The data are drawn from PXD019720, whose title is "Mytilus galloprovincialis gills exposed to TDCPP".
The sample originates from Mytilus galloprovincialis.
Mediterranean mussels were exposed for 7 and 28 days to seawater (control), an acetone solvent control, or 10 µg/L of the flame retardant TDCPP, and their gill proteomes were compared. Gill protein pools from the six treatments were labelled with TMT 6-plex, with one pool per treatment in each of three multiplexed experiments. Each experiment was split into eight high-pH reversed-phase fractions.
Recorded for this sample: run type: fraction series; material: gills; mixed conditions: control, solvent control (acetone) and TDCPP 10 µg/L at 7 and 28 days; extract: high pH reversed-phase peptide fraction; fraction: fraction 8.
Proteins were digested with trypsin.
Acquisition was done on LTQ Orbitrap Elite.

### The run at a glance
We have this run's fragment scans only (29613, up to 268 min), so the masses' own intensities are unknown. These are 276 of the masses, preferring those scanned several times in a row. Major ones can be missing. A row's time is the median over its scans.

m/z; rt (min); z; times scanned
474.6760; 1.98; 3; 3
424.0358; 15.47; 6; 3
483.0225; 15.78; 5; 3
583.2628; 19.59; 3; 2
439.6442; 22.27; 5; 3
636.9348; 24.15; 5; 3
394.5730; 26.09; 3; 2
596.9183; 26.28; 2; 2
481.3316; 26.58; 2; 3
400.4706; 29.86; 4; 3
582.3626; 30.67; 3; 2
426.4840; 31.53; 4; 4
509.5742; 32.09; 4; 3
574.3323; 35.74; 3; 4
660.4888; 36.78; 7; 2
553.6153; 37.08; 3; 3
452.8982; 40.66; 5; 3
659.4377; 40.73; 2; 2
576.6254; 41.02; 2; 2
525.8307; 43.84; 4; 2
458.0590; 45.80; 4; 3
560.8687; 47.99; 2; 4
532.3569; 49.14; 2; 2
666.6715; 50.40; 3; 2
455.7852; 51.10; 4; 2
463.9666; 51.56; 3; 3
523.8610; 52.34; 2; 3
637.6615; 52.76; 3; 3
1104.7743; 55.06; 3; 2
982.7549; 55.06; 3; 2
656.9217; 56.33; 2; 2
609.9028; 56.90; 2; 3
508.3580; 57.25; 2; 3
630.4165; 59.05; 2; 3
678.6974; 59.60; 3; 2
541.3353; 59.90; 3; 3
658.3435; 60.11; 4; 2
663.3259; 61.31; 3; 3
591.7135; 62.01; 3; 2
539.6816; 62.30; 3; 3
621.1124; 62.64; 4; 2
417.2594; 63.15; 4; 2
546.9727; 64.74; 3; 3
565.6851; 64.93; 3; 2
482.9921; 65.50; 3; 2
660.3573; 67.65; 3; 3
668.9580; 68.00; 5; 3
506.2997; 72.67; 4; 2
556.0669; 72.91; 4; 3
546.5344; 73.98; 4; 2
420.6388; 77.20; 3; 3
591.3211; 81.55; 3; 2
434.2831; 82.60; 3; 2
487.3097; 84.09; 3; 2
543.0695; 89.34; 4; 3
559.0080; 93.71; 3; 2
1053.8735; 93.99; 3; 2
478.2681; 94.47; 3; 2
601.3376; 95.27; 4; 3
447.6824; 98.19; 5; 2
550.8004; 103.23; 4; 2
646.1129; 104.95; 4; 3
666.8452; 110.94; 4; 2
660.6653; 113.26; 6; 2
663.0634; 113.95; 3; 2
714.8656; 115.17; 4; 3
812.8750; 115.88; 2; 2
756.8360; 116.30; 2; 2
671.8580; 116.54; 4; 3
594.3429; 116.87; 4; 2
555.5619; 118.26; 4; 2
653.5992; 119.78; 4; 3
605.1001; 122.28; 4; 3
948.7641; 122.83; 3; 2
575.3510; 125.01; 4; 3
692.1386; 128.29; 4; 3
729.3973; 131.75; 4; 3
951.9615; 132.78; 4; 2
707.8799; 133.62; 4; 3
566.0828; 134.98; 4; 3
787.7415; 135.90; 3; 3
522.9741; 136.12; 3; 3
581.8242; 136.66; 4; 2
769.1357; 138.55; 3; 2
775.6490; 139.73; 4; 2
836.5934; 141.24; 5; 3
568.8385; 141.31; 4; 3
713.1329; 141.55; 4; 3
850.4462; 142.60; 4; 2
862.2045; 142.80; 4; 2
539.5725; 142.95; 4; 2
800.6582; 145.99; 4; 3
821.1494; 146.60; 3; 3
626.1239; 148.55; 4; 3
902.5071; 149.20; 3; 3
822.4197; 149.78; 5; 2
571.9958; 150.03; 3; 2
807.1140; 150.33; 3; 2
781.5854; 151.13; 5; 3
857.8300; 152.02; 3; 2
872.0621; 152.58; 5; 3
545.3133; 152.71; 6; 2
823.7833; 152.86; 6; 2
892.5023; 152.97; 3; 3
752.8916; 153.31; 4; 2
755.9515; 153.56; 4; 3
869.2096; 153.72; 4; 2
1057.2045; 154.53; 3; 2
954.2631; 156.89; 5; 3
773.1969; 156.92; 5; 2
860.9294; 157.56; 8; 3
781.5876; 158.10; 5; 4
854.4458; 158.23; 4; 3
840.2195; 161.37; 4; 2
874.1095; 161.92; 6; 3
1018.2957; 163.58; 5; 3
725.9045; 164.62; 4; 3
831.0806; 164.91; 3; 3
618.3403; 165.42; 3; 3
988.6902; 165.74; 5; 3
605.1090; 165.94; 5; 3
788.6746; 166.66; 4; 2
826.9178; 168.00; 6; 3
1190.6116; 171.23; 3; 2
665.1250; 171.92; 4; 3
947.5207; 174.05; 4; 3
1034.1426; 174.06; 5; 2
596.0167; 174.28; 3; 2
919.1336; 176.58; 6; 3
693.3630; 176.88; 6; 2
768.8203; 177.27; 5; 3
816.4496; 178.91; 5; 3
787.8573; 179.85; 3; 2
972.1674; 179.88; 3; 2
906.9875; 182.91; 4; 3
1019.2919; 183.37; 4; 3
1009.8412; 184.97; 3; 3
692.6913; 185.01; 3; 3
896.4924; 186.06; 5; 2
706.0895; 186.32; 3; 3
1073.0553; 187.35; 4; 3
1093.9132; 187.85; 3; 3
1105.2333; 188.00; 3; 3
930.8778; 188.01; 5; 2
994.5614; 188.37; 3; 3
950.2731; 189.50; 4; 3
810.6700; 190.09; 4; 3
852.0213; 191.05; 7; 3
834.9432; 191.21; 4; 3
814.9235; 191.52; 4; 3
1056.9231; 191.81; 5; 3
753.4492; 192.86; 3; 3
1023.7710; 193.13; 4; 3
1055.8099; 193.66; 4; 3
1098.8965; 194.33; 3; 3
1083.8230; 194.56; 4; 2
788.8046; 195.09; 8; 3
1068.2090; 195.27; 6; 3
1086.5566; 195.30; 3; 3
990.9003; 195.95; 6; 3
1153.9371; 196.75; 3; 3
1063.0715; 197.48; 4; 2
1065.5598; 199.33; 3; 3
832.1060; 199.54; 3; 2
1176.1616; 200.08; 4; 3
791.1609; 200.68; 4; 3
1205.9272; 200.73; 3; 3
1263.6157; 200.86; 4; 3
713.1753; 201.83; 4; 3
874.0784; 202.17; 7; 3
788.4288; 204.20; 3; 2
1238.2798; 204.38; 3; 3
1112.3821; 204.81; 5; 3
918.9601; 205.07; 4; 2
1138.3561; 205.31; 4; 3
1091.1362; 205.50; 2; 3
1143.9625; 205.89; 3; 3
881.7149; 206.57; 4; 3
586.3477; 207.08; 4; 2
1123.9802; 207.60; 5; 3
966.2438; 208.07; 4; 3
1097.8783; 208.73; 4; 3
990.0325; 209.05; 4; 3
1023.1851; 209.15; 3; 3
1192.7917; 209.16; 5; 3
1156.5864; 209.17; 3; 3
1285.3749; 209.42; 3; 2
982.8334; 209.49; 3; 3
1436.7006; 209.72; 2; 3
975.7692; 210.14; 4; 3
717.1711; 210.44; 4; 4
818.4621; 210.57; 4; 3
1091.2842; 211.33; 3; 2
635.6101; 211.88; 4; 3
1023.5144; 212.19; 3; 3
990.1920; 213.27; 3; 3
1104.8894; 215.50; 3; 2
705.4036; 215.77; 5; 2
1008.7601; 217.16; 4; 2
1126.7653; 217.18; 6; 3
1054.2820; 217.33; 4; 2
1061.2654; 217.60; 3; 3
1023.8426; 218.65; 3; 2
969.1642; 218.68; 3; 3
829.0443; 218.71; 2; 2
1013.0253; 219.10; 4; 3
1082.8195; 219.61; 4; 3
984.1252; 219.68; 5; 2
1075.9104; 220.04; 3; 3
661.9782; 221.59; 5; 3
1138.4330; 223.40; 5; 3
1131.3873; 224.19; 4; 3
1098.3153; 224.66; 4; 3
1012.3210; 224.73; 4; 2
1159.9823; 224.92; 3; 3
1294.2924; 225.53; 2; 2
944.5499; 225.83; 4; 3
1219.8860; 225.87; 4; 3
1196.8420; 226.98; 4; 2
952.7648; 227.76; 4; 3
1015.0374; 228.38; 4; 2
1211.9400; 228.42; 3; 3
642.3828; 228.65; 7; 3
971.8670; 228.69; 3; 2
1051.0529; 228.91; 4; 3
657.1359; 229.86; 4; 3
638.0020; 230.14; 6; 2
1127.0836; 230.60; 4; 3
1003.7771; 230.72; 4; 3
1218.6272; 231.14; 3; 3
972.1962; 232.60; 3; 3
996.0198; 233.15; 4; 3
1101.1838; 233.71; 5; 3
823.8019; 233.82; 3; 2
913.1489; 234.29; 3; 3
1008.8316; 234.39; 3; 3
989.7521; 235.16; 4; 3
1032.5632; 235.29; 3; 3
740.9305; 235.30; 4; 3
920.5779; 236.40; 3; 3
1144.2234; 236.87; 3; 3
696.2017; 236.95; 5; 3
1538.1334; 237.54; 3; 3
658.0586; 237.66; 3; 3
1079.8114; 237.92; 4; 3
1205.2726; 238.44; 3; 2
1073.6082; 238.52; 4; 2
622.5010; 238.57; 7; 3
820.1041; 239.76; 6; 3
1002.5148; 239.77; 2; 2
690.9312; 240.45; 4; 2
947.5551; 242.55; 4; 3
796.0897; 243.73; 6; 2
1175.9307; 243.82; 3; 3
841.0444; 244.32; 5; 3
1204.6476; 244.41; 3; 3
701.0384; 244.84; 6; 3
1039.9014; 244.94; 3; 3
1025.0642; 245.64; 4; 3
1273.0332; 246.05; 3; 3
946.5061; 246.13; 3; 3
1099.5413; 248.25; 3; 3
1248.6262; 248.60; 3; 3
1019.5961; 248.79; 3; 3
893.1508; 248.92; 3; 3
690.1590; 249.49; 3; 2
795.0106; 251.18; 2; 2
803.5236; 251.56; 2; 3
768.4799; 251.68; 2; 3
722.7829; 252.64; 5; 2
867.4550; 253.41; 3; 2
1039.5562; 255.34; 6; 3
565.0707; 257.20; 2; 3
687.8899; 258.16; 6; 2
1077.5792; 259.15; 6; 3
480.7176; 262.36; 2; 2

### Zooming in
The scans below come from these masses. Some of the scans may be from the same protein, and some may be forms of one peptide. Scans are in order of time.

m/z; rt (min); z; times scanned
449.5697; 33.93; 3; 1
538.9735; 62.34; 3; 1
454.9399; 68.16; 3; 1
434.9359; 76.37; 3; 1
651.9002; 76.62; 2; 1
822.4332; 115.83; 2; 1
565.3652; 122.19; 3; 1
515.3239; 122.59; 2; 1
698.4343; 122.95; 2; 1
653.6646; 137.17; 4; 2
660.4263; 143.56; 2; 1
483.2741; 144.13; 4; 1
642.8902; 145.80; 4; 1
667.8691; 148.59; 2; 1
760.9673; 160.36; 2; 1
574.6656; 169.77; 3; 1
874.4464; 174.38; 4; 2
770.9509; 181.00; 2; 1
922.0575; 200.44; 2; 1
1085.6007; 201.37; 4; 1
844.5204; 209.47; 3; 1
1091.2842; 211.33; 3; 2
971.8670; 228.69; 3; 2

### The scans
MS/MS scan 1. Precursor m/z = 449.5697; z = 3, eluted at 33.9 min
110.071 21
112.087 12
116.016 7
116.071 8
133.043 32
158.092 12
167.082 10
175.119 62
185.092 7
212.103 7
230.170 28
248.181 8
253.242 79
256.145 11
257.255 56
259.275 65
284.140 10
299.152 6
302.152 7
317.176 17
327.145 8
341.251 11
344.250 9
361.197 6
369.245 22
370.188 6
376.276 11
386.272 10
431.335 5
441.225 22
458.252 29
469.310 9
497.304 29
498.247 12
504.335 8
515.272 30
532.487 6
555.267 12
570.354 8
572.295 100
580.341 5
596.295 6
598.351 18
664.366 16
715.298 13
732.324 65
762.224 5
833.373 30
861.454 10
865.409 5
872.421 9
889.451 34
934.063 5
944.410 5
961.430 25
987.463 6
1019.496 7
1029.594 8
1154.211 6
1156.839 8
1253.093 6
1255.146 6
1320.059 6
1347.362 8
Peptide candidates:
1. [+229.1629]-RQTC[+57.0215]GGPWR | very high, 99%
Fragment ions: 175.119 is y1, 361.197 is y2, 458.252 is y3, 515.272 is y4, 572.295 is y5, 732.324 is y6, 833.373 is y7, 961.430 is y8, 386.272 is b1, 889.451 is b6, 158.092 is y1-NH3, 441.225 is y3-NH3, 498.247 is y4-NH3, 555.267 is y5-NH3, 715.298 is y6-NH3, 944.410 is y8-NH3, 497.304 is b2-NH3, 598.351 is b3-NH3, 872.421 is b6-NH3, 861.454 is a6, 212.103 is int. GGP, 256.145 is int. PW-CO, 284.140 is int. PW, 112.087 is imm(R-NH3), 133.043 is imm(C(cam)), 230.170 is intact tag

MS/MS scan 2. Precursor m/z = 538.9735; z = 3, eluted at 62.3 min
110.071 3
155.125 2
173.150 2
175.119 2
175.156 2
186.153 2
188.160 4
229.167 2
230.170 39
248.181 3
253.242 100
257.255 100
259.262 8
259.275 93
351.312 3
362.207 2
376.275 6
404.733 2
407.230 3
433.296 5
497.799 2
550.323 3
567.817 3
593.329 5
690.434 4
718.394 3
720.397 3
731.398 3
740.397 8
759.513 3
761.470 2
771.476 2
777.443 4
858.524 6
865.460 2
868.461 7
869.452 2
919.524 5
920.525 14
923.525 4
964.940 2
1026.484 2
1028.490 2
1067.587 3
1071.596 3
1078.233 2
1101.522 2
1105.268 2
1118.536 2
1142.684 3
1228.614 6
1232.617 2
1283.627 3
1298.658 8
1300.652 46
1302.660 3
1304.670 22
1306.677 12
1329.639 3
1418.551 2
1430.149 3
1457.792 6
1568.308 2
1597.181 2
Peptide candidates:
1. [+229.1629]-C[+57.0215]K[+229.1629]QFC[+57.0215]GK[+229.1629] | high, 90%
Fragment ions: 376.275 is y1, 433.296 is y2, 593.329 is y3, 740.397 is y4, 868.461 is y5, 362.207 is a1, 230.170 is intact tag

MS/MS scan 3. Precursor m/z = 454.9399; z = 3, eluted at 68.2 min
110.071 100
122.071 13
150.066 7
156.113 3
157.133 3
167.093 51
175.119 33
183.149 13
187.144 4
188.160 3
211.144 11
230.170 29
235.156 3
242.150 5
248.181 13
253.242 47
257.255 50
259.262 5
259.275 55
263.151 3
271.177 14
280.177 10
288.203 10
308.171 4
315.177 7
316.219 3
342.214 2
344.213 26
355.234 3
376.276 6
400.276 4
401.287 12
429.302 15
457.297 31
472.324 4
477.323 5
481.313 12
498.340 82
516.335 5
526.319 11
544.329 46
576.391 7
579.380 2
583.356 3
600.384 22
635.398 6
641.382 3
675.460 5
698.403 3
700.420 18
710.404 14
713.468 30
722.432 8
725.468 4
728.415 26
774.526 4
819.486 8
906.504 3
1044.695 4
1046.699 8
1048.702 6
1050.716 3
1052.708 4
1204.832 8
Peptide candidates:
1. [+229.1629]-NLSPSHPILR | very high, 99%
Fragment ions: 175.119 is y1, 288.203 is y2, 401.287 is y3, 498.340 is y4, 635.398 is y5, 722.432 is y6, 819.486 is y7, 344.213 is b1, 457.297 is b2, 544.329 is b3, 641.382 is b4, 728.415 is b5, 271.177 is y2-NH3, 481.313 is y4-NH3, 526.319 is b3-H2O, 710.404 is b5-H2O, 316.219 is a1, 429.302 is a2, 516.335 is a3, 700.420 is a5, 183.149 is int. PI-CO, 211.144 is int. PI, 110.071 is imm(H), 230.170 is intact tag

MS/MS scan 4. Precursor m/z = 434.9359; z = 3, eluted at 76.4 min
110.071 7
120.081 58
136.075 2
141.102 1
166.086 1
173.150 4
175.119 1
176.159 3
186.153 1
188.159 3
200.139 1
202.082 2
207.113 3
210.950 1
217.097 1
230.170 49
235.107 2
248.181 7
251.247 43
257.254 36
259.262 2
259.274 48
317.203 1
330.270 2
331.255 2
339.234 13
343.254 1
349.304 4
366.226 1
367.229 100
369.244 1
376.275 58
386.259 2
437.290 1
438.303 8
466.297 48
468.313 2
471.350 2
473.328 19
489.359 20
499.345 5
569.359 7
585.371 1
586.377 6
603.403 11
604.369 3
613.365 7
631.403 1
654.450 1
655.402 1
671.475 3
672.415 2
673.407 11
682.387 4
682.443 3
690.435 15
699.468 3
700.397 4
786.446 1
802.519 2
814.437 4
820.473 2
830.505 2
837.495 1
Peptide candidates:
1. [+229.1629]-HVFSNLK[+229.1629] | very high, 99%
Fragment ions: 376.275 is y1, 489.359 is y2, 603.403 is y3, 690.435 is y4, 837.495 is y5, 367.229 is b1, 466.297 is b2, 613.365 is b3, 700.397 is b4, 814.437 is b5, 471.350 is y2-H2O, 586.377 is y3-NH3, 673.407 is y4-NH3, 820.473 is y5-NH3, 682.387 is b4-H2O, 339.234 is a1, 438.303 is a2, 585.371 is a3, 786.446 is a5, 202.082 is int. SN, 207.113 is int. FS-CO, 217.097 is int. FS-H2O, 235.107 is int. FS, 110.071 is imm(H), 120.081 is imm(F), 230.170 is intact tag

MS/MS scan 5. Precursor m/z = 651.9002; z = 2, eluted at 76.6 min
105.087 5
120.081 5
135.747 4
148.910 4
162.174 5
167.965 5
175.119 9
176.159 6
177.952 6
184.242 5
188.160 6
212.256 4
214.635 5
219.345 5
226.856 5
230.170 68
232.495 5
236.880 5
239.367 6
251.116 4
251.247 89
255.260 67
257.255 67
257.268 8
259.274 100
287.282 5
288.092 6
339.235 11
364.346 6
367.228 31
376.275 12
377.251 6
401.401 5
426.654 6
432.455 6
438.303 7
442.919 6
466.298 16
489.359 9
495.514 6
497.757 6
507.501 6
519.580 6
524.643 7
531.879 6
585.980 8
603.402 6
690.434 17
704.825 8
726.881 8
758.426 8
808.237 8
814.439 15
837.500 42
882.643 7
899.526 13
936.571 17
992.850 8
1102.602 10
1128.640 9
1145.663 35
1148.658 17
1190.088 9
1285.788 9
The same neutral mass as scan 4, in a different charge state and at about the same time. Shared peaks include that scan's b1, b2, b5, y1, y2, y3, y4 and y5.
Peptide candidates:
1. [+229.1629]-HVFSNLK[+229.1629] | very high, 99%
Fragment ions: 376.275 is y1, 489.359 is y2, 603.402 is y3, 690.434 is y4, 837.500 is y5, 936.571 is y6, 367.228 is b1, 466.298 is b2, 814.439 is b5, 339.235 is a1, 438.303 is a2, 120.081 is imm(F), 230.170 is intact tag

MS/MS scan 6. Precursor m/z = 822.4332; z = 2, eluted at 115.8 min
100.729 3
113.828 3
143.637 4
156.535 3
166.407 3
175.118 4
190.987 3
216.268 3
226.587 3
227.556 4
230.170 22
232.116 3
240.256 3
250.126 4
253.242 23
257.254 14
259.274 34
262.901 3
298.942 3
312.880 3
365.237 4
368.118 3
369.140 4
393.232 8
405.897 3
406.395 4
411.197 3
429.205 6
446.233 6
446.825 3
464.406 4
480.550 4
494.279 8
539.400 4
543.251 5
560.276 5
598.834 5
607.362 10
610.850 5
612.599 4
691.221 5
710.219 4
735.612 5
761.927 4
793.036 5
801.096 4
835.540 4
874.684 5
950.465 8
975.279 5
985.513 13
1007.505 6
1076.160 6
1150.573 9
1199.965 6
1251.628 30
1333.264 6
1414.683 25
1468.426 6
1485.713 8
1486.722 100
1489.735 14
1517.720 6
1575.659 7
Peptide candidates:
1. [+229.1629]-YTLSQYVNPSSR | very high, 99%
Fragment ions: 175.118 is y1, 446.233 is y4, 560.276 is y5, 950.465 is y8, 1150.573 is y10, 1251.628 is y11, 393.232 is b1, 494.279 is b2, 607.362 is b3, 985.513 is b6, 429.205 is y4-NH3, 543.251 is y5-NH3, 365.237 is a1, 230.170 is intact tag

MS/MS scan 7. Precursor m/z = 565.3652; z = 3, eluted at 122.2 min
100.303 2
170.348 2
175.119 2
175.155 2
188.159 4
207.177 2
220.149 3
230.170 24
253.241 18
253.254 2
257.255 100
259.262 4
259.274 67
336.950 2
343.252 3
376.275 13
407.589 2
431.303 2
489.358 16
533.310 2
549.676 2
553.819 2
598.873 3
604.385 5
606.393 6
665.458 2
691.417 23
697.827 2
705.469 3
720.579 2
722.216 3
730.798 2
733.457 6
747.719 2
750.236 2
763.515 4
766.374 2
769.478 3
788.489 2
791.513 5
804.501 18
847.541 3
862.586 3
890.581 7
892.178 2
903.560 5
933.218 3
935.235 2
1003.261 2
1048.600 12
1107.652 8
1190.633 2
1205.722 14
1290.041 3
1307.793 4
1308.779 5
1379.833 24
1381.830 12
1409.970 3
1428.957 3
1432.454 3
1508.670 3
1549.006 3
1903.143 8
Peptide candidates:
1. [+229.1629]-K[+229.1629]GFVLSDIK[+229.1629] | very high, 99%
Fragment ions: 376.275 is y1, 489.358 is y2, 604.385 is y3, 691.417 is y4, 804.501 is y5, 903.560 is y6, 1107.652 is y8, 791.513 is b3, 890.581 is b4, 1205.722 is b7, 763.515 is a3, 862.586 is a4, 847.541 is prec++, 230.170 is intact tag

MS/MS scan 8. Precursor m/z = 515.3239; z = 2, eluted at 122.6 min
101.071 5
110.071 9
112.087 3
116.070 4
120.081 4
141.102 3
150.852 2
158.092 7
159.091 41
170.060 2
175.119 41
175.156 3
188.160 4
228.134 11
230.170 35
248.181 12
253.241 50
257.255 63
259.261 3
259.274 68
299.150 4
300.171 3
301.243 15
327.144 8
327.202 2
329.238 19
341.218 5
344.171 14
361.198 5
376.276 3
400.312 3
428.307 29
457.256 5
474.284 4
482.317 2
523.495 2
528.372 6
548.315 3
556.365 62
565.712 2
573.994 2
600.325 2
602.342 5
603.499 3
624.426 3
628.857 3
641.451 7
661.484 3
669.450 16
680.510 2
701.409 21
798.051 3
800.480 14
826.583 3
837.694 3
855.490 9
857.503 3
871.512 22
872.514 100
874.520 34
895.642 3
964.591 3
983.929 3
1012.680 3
Peptide candidates: none found

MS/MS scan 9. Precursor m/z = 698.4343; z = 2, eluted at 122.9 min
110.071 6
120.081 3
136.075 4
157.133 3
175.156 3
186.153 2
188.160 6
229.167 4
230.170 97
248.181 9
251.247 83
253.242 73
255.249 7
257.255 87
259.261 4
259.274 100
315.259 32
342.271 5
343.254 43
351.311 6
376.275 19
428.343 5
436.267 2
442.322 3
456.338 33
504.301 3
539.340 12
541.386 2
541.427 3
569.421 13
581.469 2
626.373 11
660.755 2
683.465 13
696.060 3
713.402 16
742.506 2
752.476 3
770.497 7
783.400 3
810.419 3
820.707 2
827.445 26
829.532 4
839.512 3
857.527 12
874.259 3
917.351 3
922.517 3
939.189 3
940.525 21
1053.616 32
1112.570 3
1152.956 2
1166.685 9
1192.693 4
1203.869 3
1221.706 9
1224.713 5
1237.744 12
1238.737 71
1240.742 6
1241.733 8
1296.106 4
Peptide candidates:
1. [+229.1629]-ILLNSSYK[+229.1629] | very high, 99%
Fragment ions: 376.275 is y1, 539.340 is y2, 626.373 is y3, 713.402 is y4, 827.445 is y5, 940.525 is y6, 1053.616 is y7, 343.254 is b1, 456.338 is b2, 569.421 is b3, 683.465 is b4, 770.497 is b5, 857.527 is b6, 810.419 is y5-NH3, 922.517 is y6-H2O, 839.512 is b6-H2O, 315.259 is a1, 428.343 is a2, 541.427 is a3, 742.506 is a5, 829.532 is a6, 136.075 is imm(Y), 230.170 is intact tag

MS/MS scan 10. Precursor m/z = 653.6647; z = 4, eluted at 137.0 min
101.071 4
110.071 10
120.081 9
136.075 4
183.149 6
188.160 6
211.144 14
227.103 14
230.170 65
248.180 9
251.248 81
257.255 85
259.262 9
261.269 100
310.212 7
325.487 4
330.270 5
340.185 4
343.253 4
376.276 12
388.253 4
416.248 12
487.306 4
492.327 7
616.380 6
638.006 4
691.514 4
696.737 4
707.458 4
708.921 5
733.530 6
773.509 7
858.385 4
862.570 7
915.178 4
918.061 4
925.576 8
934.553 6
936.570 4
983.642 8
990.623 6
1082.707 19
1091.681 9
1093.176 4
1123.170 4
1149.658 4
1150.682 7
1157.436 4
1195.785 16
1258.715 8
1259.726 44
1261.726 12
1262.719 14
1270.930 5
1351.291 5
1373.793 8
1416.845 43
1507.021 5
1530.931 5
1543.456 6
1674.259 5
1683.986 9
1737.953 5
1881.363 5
Peptide candidates:
1. [+229.1629]-WK[+229.1629]PLVLPEVTQEK[+229.1629]K[+229.1629] | very high, 99%
Fragment ions: 376.276 is y1, 733.530 is y2, 862.570 is y3, 990.623 is y4, 1091.681 is y5, 1416.845 is y8, 708.921 is y8++, 416.248 is b1, 773.509 is b2, 983.642 is b4, 492.327 is b4++, 1082.707 is b5, 1195.785 is b6, 487.306 is y4-NH3++, 388.253 is a1, 310.212 is int. PLV, 340.185 is int. LPE, 101.071 is imm(Q), 230.170 is intact tag

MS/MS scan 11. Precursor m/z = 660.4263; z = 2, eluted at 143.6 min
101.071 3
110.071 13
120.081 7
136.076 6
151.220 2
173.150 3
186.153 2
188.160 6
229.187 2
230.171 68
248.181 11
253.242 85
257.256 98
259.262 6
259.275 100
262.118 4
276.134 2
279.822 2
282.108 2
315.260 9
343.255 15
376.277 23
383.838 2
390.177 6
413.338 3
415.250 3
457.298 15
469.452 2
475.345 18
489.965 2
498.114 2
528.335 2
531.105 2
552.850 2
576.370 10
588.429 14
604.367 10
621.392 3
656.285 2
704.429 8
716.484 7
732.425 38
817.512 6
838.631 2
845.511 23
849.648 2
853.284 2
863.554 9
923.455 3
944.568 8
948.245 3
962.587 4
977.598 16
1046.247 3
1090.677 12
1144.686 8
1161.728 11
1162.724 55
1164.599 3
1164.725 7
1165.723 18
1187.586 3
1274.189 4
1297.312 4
Peptide candidates:
1. [+229.1629]-LNFQIVK[+229.1629] | high, 95%
Fragment ions: 376.277 is y1, 475.345 is y2, 588.429 is y3, 716.484 is y4, 863.554 is y5, 977.598 is y6, 343.255 is b1, 457.298 is b2, 604.367 is b3, 732.425 is b4, 845.511 is b5, 315.260 is a1, 576.370 is a3, 704.429 is a4, 817.512 is a5, 390.177 is int. NFQ, 101.071 is imm(Q), 120.081 is imm(F), 230.171 is intact tag

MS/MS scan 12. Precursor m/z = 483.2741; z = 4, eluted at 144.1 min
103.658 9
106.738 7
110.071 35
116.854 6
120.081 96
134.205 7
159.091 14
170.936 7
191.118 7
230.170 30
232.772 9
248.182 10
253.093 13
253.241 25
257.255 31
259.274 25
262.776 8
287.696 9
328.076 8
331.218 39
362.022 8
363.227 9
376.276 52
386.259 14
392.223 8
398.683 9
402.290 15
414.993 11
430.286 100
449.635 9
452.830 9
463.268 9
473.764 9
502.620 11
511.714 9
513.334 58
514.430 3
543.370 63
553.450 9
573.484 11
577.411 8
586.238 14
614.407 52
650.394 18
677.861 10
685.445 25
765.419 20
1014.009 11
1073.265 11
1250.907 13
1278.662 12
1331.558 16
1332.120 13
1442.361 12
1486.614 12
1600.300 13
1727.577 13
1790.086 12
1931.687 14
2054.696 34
Peptide candidates:
1. [+229.1629]-TVIAAFFWDHHK[+229.1629] | very high, 99%
Fragment ions: 376.276 is y1, 513.334 is y2, 650.394 is y3, 765.419 is y4, 331.218 is b1, 430.286 is b2, 543.370 is b3, 614.407 is b4, 685.445 is b5, 402.290 is a2, 253.093 is int. DH, 586.238 is int. FWDH, 110.071 is imm(H), 120.081 is imm(F), 159.091 is imm(W), 230.170 is intact tag

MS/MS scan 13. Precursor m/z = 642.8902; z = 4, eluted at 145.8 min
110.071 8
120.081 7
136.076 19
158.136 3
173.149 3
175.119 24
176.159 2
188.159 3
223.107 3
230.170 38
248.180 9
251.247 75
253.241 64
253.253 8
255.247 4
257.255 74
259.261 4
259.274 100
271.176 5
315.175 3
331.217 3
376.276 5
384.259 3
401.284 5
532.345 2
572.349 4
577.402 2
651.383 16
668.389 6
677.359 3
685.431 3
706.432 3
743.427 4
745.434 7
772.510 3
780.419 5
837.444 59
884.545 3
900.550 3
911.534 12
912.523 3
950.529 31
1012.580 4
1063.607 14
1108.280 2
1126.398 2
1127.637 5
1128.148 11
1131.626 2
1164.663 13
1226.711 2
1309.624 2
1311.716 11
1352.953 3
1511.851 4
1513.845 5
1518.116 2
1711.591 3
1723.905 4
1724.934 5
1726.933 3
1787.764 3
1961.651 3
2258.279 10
Peptide candidates:
1. [+229.1629]-TK[+229.1629]PDK[+229.1629]FTLIGESYLIR | very high, 99%
Fragment ions: 175.119 is y1, 401.284 is y3, 651.383 is y5, 780.419 is y6, 837.444 is y7, 950.529 is y8, 1063.607 is y9, 1164.663 is y10, 1311.716 is y11, 331.217 is b1, 900.550 is b4, 271.176 is y2-NH3, 384.259 is y3-NH3, 120.081 is imm(F), 136.076 is imm(Y), 230.170 is intact tag
Likely co-fragmented peptide: [+229.1629]-K[+229.1629]ITLTPEIGLNLR (3+), giving 572.349 is y5, 685.431 is y6, 911.534 is y8, 1012.580 is y9, 1226.711 is y11

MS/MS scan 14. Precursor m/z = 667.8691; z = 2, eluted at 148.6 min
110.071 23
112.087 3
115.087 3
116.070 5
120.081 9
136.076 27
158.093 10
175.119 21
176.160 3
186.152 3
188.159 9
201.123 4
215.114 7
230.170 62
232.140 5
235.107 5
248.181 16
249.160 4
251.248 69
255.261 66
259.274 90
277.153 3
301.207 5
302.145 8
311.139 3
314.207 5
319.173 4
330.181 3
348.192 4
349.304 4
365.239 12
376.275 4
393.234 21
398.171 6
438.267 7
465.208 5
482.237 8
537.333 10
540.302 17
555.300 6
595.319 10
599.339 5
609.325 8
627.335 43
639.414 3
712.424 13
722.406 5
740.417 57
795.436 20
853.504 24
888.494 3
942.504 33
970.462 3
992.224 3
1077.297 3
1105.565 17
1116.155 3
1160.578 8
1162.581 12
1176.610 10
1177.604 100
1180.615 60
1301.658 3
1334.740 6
Peptide candidates:
1. [+229.1629]-YFSIIYSGR | very high, 99%
Fragment ions: 175.119 is y1, 232.140 is y2, 319.173 is y3, 482.237 is y4, 595.319 is y5, 795.436 is y7, 942.504 is y8, 393.234 is b1, 540.302 is b2, 627.335 is b3, 740.417 is b4, 853.504 is b5, 158.093 is y1-NH3, 215.114 is y2-NH3, 302.145 is y3-NH3, 465.208 is y4-NH3, 609.325 is b3-H2O, 722.406 is b4-H2O, 365.239 is a1, 599.339 is a3, 712.424 is a4, 314.207 is int. SII, 330.181 is int. FSI-H2O, 348.192 is int. FSI, 112.087 is imm(R-NH3), 120.081 is imm(F), 136.076 is imm(Y), 230.170 is intact tag

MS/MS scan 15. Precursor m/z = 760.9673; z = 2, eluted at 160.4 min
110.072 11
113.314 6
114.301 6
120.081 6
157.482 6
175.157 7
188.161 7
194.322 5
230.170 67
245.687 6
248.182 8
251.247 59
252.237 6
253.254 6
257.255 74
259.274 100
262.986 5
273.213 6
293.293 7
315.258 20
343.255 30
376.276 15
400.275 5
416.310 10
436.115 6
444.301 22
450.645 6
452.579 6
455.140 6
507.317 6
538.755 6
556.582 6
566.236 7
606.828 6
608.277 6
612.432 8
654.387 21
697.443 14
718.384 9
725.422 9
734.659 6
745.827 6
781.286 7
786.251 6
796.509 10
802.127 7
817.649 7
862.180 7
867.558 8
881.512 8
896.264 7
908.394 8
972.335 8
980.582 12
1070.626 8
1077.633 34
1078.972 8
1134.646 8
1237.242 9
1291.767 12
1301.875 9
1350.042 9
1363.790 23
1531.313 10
Peptide candidates:
1. [+229.1629]-LTPVGVAFMK[+229.1629] | very high, 99%
Fragment ions: 376.276 is y1, 507.317 is y2, 654.387 is y3, 725.422 is y4, 881.512 is y6, 980.582 is y7, 1077.633 is y8, 343.255 is b1, 444.301 is b2, 697.443 is b5, 796.509 is b6, 867.558 is b7, 315.258 is a1, 416.310 is a2, 120.081 is imm(F), 230.170 is intact tag

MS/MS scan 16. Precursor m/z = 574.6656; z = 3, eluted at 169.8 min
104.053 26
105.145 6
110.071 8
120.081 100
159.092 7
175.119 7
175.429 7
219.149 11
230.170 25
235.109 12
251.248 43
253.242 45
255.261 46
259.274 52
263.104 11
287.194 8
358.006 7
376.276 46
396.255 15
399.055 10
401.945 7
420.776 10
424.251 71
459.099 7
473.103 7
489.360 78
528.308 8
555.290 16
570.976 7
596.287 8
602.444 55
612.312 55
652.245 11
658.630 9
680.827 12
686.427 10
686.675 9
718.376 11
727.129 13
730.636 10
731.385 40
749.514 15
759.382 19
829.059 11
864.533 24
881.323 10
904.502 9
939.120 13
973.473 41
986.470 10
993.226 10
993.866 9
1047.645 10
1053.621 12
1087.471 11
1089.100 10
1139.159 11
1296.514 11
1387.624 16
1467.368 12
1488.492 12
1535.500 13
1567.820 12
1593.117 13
Peptide candidates:
1. [+229.1629]-GHMGFVDFLLK[+229.1629] | very high, 99%
Fragment ions: 376.276 is y1, 489.360 is y2, 602.444 is y3, 749.514 is y4, 864.533 is y5, 287.194 is b1, 424.251 is b2, 555.290 is b3, 612.312 is b4, 759.382 is b5, 973.473 is b7, 396.255 is a2, 731.385 is a5, 235.109 is int. DF-CO, 263.104 is int. DF, 104.053 is imm(M), 110.071 is imm(H), 120.081 is imm(F), 230.170 is intact tag

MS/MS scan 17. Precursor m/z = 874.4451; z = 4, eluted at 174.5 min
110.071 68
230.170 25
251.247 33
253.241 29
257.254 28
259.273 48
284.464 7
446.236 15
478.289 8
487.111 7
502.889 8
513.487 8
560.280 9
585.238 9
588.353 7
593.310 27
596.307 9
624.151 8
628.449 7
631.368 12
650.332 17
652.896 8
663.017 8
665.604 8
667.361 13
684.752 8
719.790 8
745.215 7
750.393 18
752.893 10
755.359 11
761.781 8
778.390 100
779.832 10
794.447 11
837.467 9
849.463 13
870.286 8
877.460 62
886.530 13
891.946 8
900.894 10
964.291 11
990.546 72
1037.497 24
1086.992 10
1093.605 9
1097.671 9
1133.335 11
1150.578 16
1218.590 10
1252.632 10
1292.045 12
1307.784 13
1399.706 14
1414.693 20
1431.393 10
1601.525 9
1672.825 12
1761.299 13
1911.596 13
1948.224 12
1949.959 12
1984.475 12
Compared with scan 6, this peptide measures about 1850.90 Da heavier. Shared peaks include scan 6's y4, y5 and y10.
Peptide candidates:
1. [+229.1629]-TFDGQVLHFMGTC[+57.0215]K[+229.1629]YTLSQYVNPSSR | high, 90%
Fragment ions: 446.236 is y4, 560.280 is y5, 1037.497 is y9, 1150.578 is y10, 1414.693 is y12, 478.289 is b2, 593.310 is b3, 650.332 is b4, 778.390 is b5, 877.460 is b6, 990.546 is b7, 750.393 is a5, 849.463 is a6, 110.071 is imm(H), 230.170 is intact tag

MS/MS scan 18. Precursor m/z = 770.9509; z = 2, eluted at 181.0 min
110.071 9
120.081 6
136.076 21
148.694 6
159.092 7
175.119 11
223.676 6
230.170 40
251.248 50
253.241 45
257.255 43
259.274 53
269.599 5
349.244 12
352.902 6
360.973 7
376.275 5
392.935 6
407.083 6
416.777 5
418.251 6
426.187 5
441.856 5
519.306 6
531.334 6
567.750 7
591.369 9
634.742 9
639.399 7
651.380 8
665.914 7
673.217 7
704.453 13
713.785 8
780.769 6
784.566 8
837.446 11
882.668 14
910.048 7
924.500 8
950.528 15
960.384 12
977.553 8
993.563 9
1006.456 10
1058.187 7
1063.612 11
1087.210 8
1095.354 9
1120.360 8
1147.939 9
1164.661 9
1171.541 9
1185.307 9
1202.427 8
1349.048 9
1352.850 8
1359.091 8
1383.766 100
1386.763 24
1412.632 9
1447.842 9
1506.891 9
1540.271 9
Against scan 13, this peptide measures about 1027.64 Da lighter. Shared peaks include that scan's y1, y5, y7, y8, y9 and y10.
Peptide candidates:
1. [+229.1629]-FTLIGESYLIR | very high, 99%
Fragment ions: 175.119 is y1, 651.380 is y5, 837.446 is y7, 950.528 is y8, 1063.612 is y9, 1164.661 is y10, 591.369 is b3, 704.453 is b4, 977.553 is b7, 349.244 is a1, 120.081 is imm(F), 136.076 is imm(Y), 230.170 is intact tag

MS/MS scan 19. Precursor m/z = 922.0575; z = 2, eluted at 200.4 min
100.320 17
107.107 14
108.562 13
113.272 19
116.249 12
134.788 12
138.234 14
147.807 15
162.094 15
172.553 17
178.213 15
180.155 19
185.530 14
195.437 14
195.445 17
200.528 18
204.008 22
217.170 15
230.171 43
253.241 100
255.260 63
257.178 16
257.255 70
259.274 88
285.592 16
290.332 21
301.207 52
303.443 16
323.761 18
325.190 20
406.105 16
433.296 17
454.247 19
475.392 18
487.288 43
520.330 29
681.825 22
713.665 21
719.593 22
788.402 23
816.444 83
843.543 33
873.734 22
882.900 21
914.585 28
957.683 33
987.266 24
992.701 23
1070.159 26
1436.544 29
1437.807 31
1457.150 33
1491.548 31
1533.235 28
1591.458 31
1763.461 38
Peptide candidates:
1. [+229.1629]-AWVTEIAPLISGK[+229.1629] | very high, 99%
Fragment ions: 433.296 is y2, 520.330 is y3, 843.543 is y6, 914.585 is y7, 301.207 is b1, 487.288 is b2, 816.444 is b5, 230.171 is intact tag

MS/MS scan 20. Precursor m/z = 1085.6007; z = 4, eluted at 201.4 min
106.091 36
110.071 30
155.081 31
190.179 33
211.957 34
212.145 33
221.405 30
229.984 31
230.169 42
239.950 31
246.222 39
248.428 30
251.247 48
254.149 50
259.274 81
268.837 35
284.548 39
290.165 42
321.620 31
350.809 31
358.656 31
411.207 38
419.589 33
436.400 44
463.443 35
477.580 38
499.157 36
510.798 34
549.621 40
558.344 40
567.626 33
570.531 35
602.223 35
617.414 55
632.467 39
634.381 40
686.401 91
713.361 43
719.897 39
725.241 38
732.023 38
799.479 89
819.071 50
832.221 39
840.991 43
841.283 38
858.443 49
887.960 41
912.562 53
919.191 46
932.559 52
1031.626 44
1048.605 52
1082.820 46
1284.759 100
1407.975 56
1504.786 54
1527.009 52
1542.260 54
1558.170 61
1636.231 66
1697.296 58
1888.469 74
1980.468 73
Peptide candidates:
1. [+229.1629]-SQLQILNDQQQNLFHVLALHTEPGTPGVVDSLQLK[+229.1629] | low, 60%
Fragment ions: 617.414 is y3, 932.559 is y6, 1031.626 is y7, 1284.759 is y10, 558.344 is b3, 686.401 is b4, 799.479 is b5, 912.562 is b6, 634.381 is y10-NH3++, 254.149 is int. PGV, 110.071 is imm(H), 230.169 is intact tag

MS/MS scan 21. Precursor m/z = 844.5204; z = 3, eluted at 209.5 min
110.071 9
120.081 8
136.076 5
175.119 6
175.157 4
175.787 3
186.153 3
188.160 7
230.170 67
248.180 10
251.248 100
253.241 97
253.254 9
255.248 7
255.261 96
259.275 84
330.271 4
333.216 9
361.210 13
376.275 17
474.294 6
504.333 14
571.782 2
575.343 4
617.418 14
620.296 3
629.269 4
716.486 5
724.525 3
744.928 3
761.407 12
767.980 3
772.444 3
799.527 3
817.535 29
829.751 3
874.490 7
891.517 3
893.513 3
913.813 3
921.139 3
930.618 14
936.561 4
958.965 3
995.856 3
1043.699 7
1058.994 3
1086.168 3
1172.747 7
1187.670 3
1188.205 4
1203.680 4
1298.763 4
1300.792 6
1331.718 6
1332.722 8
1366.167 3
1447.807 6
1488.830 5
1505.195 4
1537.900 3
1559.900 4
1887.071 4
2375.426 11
Peptide candidates:
1. [+229.1629]-MLTGELK[+229.1629]QELITVLQK[+229.1629] | very high, 99%
Fragment ions: 376.275 is y1, 504.333 is y2, 617.418 is y3, 716.486 is y4, 817.535 is y5, 930.618 is y6, 1043.699 is y7, 1172.747 is y8, 1300.792 is y9, 1086.168 is y15++, 361.210 is b1, 474.294 is b2, 575.343 is b3, 761.407 is b5, 874.490 is b6, 744.928 is b9++, 799.527 is y5-H2O, 333.216 is a1, 230.170 is intact tag

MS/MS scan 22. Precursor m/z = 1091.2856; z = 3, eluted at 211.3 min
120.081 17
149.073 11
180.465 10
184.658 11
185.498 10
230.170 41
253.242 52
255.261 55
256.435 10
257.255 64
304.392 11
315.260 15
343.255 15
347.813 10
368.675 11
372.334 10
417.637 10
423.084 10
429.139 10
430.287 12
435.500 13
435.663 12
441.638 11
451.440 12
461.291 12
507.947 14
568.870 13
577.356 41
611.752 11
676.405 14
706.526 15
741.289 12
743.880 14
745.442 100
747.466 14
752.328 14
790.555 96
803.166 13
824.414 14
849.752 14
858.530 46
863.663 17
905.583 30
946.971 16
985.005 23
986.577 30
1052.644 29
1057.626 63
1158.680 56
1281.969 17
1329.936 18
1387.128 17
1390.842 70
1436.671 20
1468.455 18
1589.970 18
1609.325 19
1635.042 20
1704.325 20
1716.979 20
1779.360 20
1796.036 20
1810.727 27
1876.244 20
Peptide candidates:
1. [+229.1629]-ISFPAIQATPSFSSAFPQIFN[+0.9840]GK[+229.1629]K[+229.1629] | very high, 99%
Fragment ions: 790.555 is y3, 905.583 is y4, 1052.644 is y5, 1390.842 is y8, 343.255 is b1, 430.287 is b2, 577.356 is b3, 745.442 is b5, 858.530 is b6, 1057.626 is b8, 1158.680 is b9, 315.260 is a1, 120.081 is imm(F), 230.170 is intact tag

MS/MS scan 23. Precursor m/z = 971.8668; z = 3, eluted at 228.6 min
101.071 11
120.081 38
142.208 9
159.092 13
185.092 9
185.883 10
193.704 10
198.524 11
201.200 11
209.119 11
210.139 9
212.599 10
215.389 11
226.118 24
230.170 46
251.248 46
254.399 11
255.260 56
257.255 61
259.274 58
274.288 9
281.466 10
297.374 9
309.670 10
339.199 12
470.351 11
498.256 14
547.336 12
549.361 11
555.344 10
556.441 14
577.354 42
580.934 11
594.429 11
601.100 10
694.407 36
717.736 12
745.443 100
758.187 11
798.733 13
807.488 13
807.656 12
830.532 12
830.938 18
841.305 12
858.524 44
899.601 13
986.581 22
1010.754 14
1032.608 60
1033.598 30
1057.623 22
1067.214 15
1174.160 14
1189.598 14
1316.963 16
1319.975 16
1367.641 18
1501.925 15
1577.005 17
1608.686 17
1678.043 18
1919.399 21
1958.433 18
Compared with scan 22, the neutral mass is about 358.26 Da lighter. Recurring here: that scan's b3, b5, b6 and b8. Moved by the same mass: that scan's y4 to 547.336 (y3 here), y8 to 1032.608 (y7 here).
Peptide candidates:
1. [+229.1629]-ISFPAIQATPSFSSAFPQIFNGK[+229.1629] | high, 90%
Fragment ions: 547.336 is y3, 694.407 is y4, 807.488 is y5, 1032.608 is y7, 577.354 is b3, 745.443 is b5, 858.524 is b6, 986.581 is b7, 1057.623 is b8, 339.199 is y4-NH3++, 549.361 is a3, 830.532 is a6, 101.071 is imm(Q), 120.081 is imm(F), 230.170 is intact tag

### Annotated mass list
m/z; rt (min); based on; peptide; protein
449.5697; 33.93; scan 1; [+229.1629]-RQTC[+57.0215]GGPWR; Uncharacterized protein (A0A8B6CJ24)
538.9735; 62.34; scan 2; [+229.1629]-C[+57.0215]K[+229.1629]QFC[+57.0215]GK[+229.1629]; Uncharacterized protein (A0A8B6CJ24)
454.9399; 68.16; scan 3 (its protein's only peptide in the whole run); [+229.1629]-NLSPSHPILR; Arachidonate 5-lipoxygenase (A0A8B6DH95) (rests on one peptide)
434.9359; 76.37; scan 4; [+229.1629]-HVFSNLK[+229.1629]; Uncharacterized protein (A0A8B6CJ24)
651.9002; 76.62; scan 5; [+229.1629]-HVFSNLK[+229.1629]; Uncharacterized protein (A0A8B6CJ24)
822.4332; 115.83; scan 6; [+229.1629]-YTLSQYVNPSSR; Uncharacterized protein (A0A8B6CJ24)
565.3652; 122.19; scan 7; [+229.1629]-K[+229.1629]GFVLSDIK[+229.1629]; Uncharacterized protein (A0A8B6CJ24)
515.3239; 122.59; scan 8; unknown; -
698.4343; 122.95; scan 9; [+229.1629]-ILLNSSYK[+229.1629]; Poly [ADP-ribose] polymerase (A0A8B6CYA7)
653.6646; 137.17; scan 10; [+229.1629]-WK[+229.1629]PLVLPEVTQEK[+229.1629]K[+229.1629]; Poly [ADP-ribose] polymerase (A0A8B6CYA7)
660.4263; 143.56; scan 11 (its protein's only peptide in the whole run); [+229.1629]-LNFQIVK[+229.1629]; Pyridoxal-dependent decarboxylase domain-containing protein 1 (A0A8B6GC89) (rests on one peptide)
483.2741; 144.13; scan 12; [+229.1629]-TVIAAFFWDHHK[+229.1629]; Poly [ADP-ribose] polymerase (A0A8B6CYA7)
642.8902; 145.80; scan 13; [+229.1629]-TK[+229.1629]PDK[+229.1629]FTLIGESYLIR; Uncharacterized protein (A0A8B6CJ24)
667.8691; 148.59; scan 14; [+229.1629]-YFSIIYSGR; Uncharacterized protein (A0A8B6CJ24)
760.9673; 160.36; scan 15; [+229.1629]-LTPVGVAFMK[+229.1629]; Poly [ADP-ribose] polymerase (A0A8B6CYA7)
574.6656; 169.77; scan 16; [+229.1629]-GHMGFVDFLLK[+229.1629]; Poly [ADP-ribose] polymerase (A0A8B6CYA7)
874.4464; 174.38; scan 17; [+229.1629]-TFDGQVLHFMGTC[+57.0215]K[+229.1629]YTLSQYVNPSSR; Uncharacterized protein (A0A8B6CJ24)
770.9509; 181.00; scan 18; [+229.1629]-FTLIGESYLIR; Uncharacterized protein (A0A8B6CJ24)
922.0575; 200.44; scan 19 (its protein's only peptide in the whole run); [+229.1629]-AWVTEIAPLISGK[+229.1629]; Alanine--tRNA ligase (A0A8B6C9A5) (rests on one peptide)
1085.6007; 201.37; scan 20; [+229.1629]-SQLQILNDQQQNLFHVLALHTEPGTPGVVDSLQLK[+229.1629] (uncertain); Poly [ADP-ribose] polymerase (A0A8B6CYA7), if the peptide is right
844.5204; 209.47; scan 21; [+229.1629]-MLTGELK[+229.1629]QELITVLQK[+229.1629]; tryptophan--tRNA ligase (A0A3L5TT13)
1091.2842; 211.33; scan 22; [+229.1629]-ISFPAIQATPSFSSAFPQIFN[+0.9840]GK[+229.1629]K[+229.1629]; tryptophan--tRNA ligase (A0A3L5TT13)
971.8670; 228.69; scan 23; [+229.1629]-ISFPAIQATPSFSSAFPQIFNGK[+229.1629]; tryptophan--tRNA ligase (A0A3L5TT13)

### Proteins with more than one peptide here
- Scans 1, 2, 4, 5, 6, 7, 13, 14, 17 and 18: 9 peptides of Uncharacterized protein (MGAL_10B067132, A0A8B6CJ24). These scans cover residues 22-28, 68-76, 132-157, 212-220, 276-291, 437-445 and 571-577 of its 736 residues.
- Scans 9, 10, 12, 15 and 16: 5 peptides of Poly [ADP-ribose] polymerase (MGAL_10B032600, A0A8B6CYA7). These scans cover residues 307-327, 945-958, 1104-1115 and 1222-1229 of its 1988 residues. Scan 20 may belong here too.
- Scans 21, 22 and 23: 3 peptides of tryptophan--tRNA ligase (AM593_06519, A0A3L5TT13). These scans cover residues 118-141 and 265-280 of its 310 residues.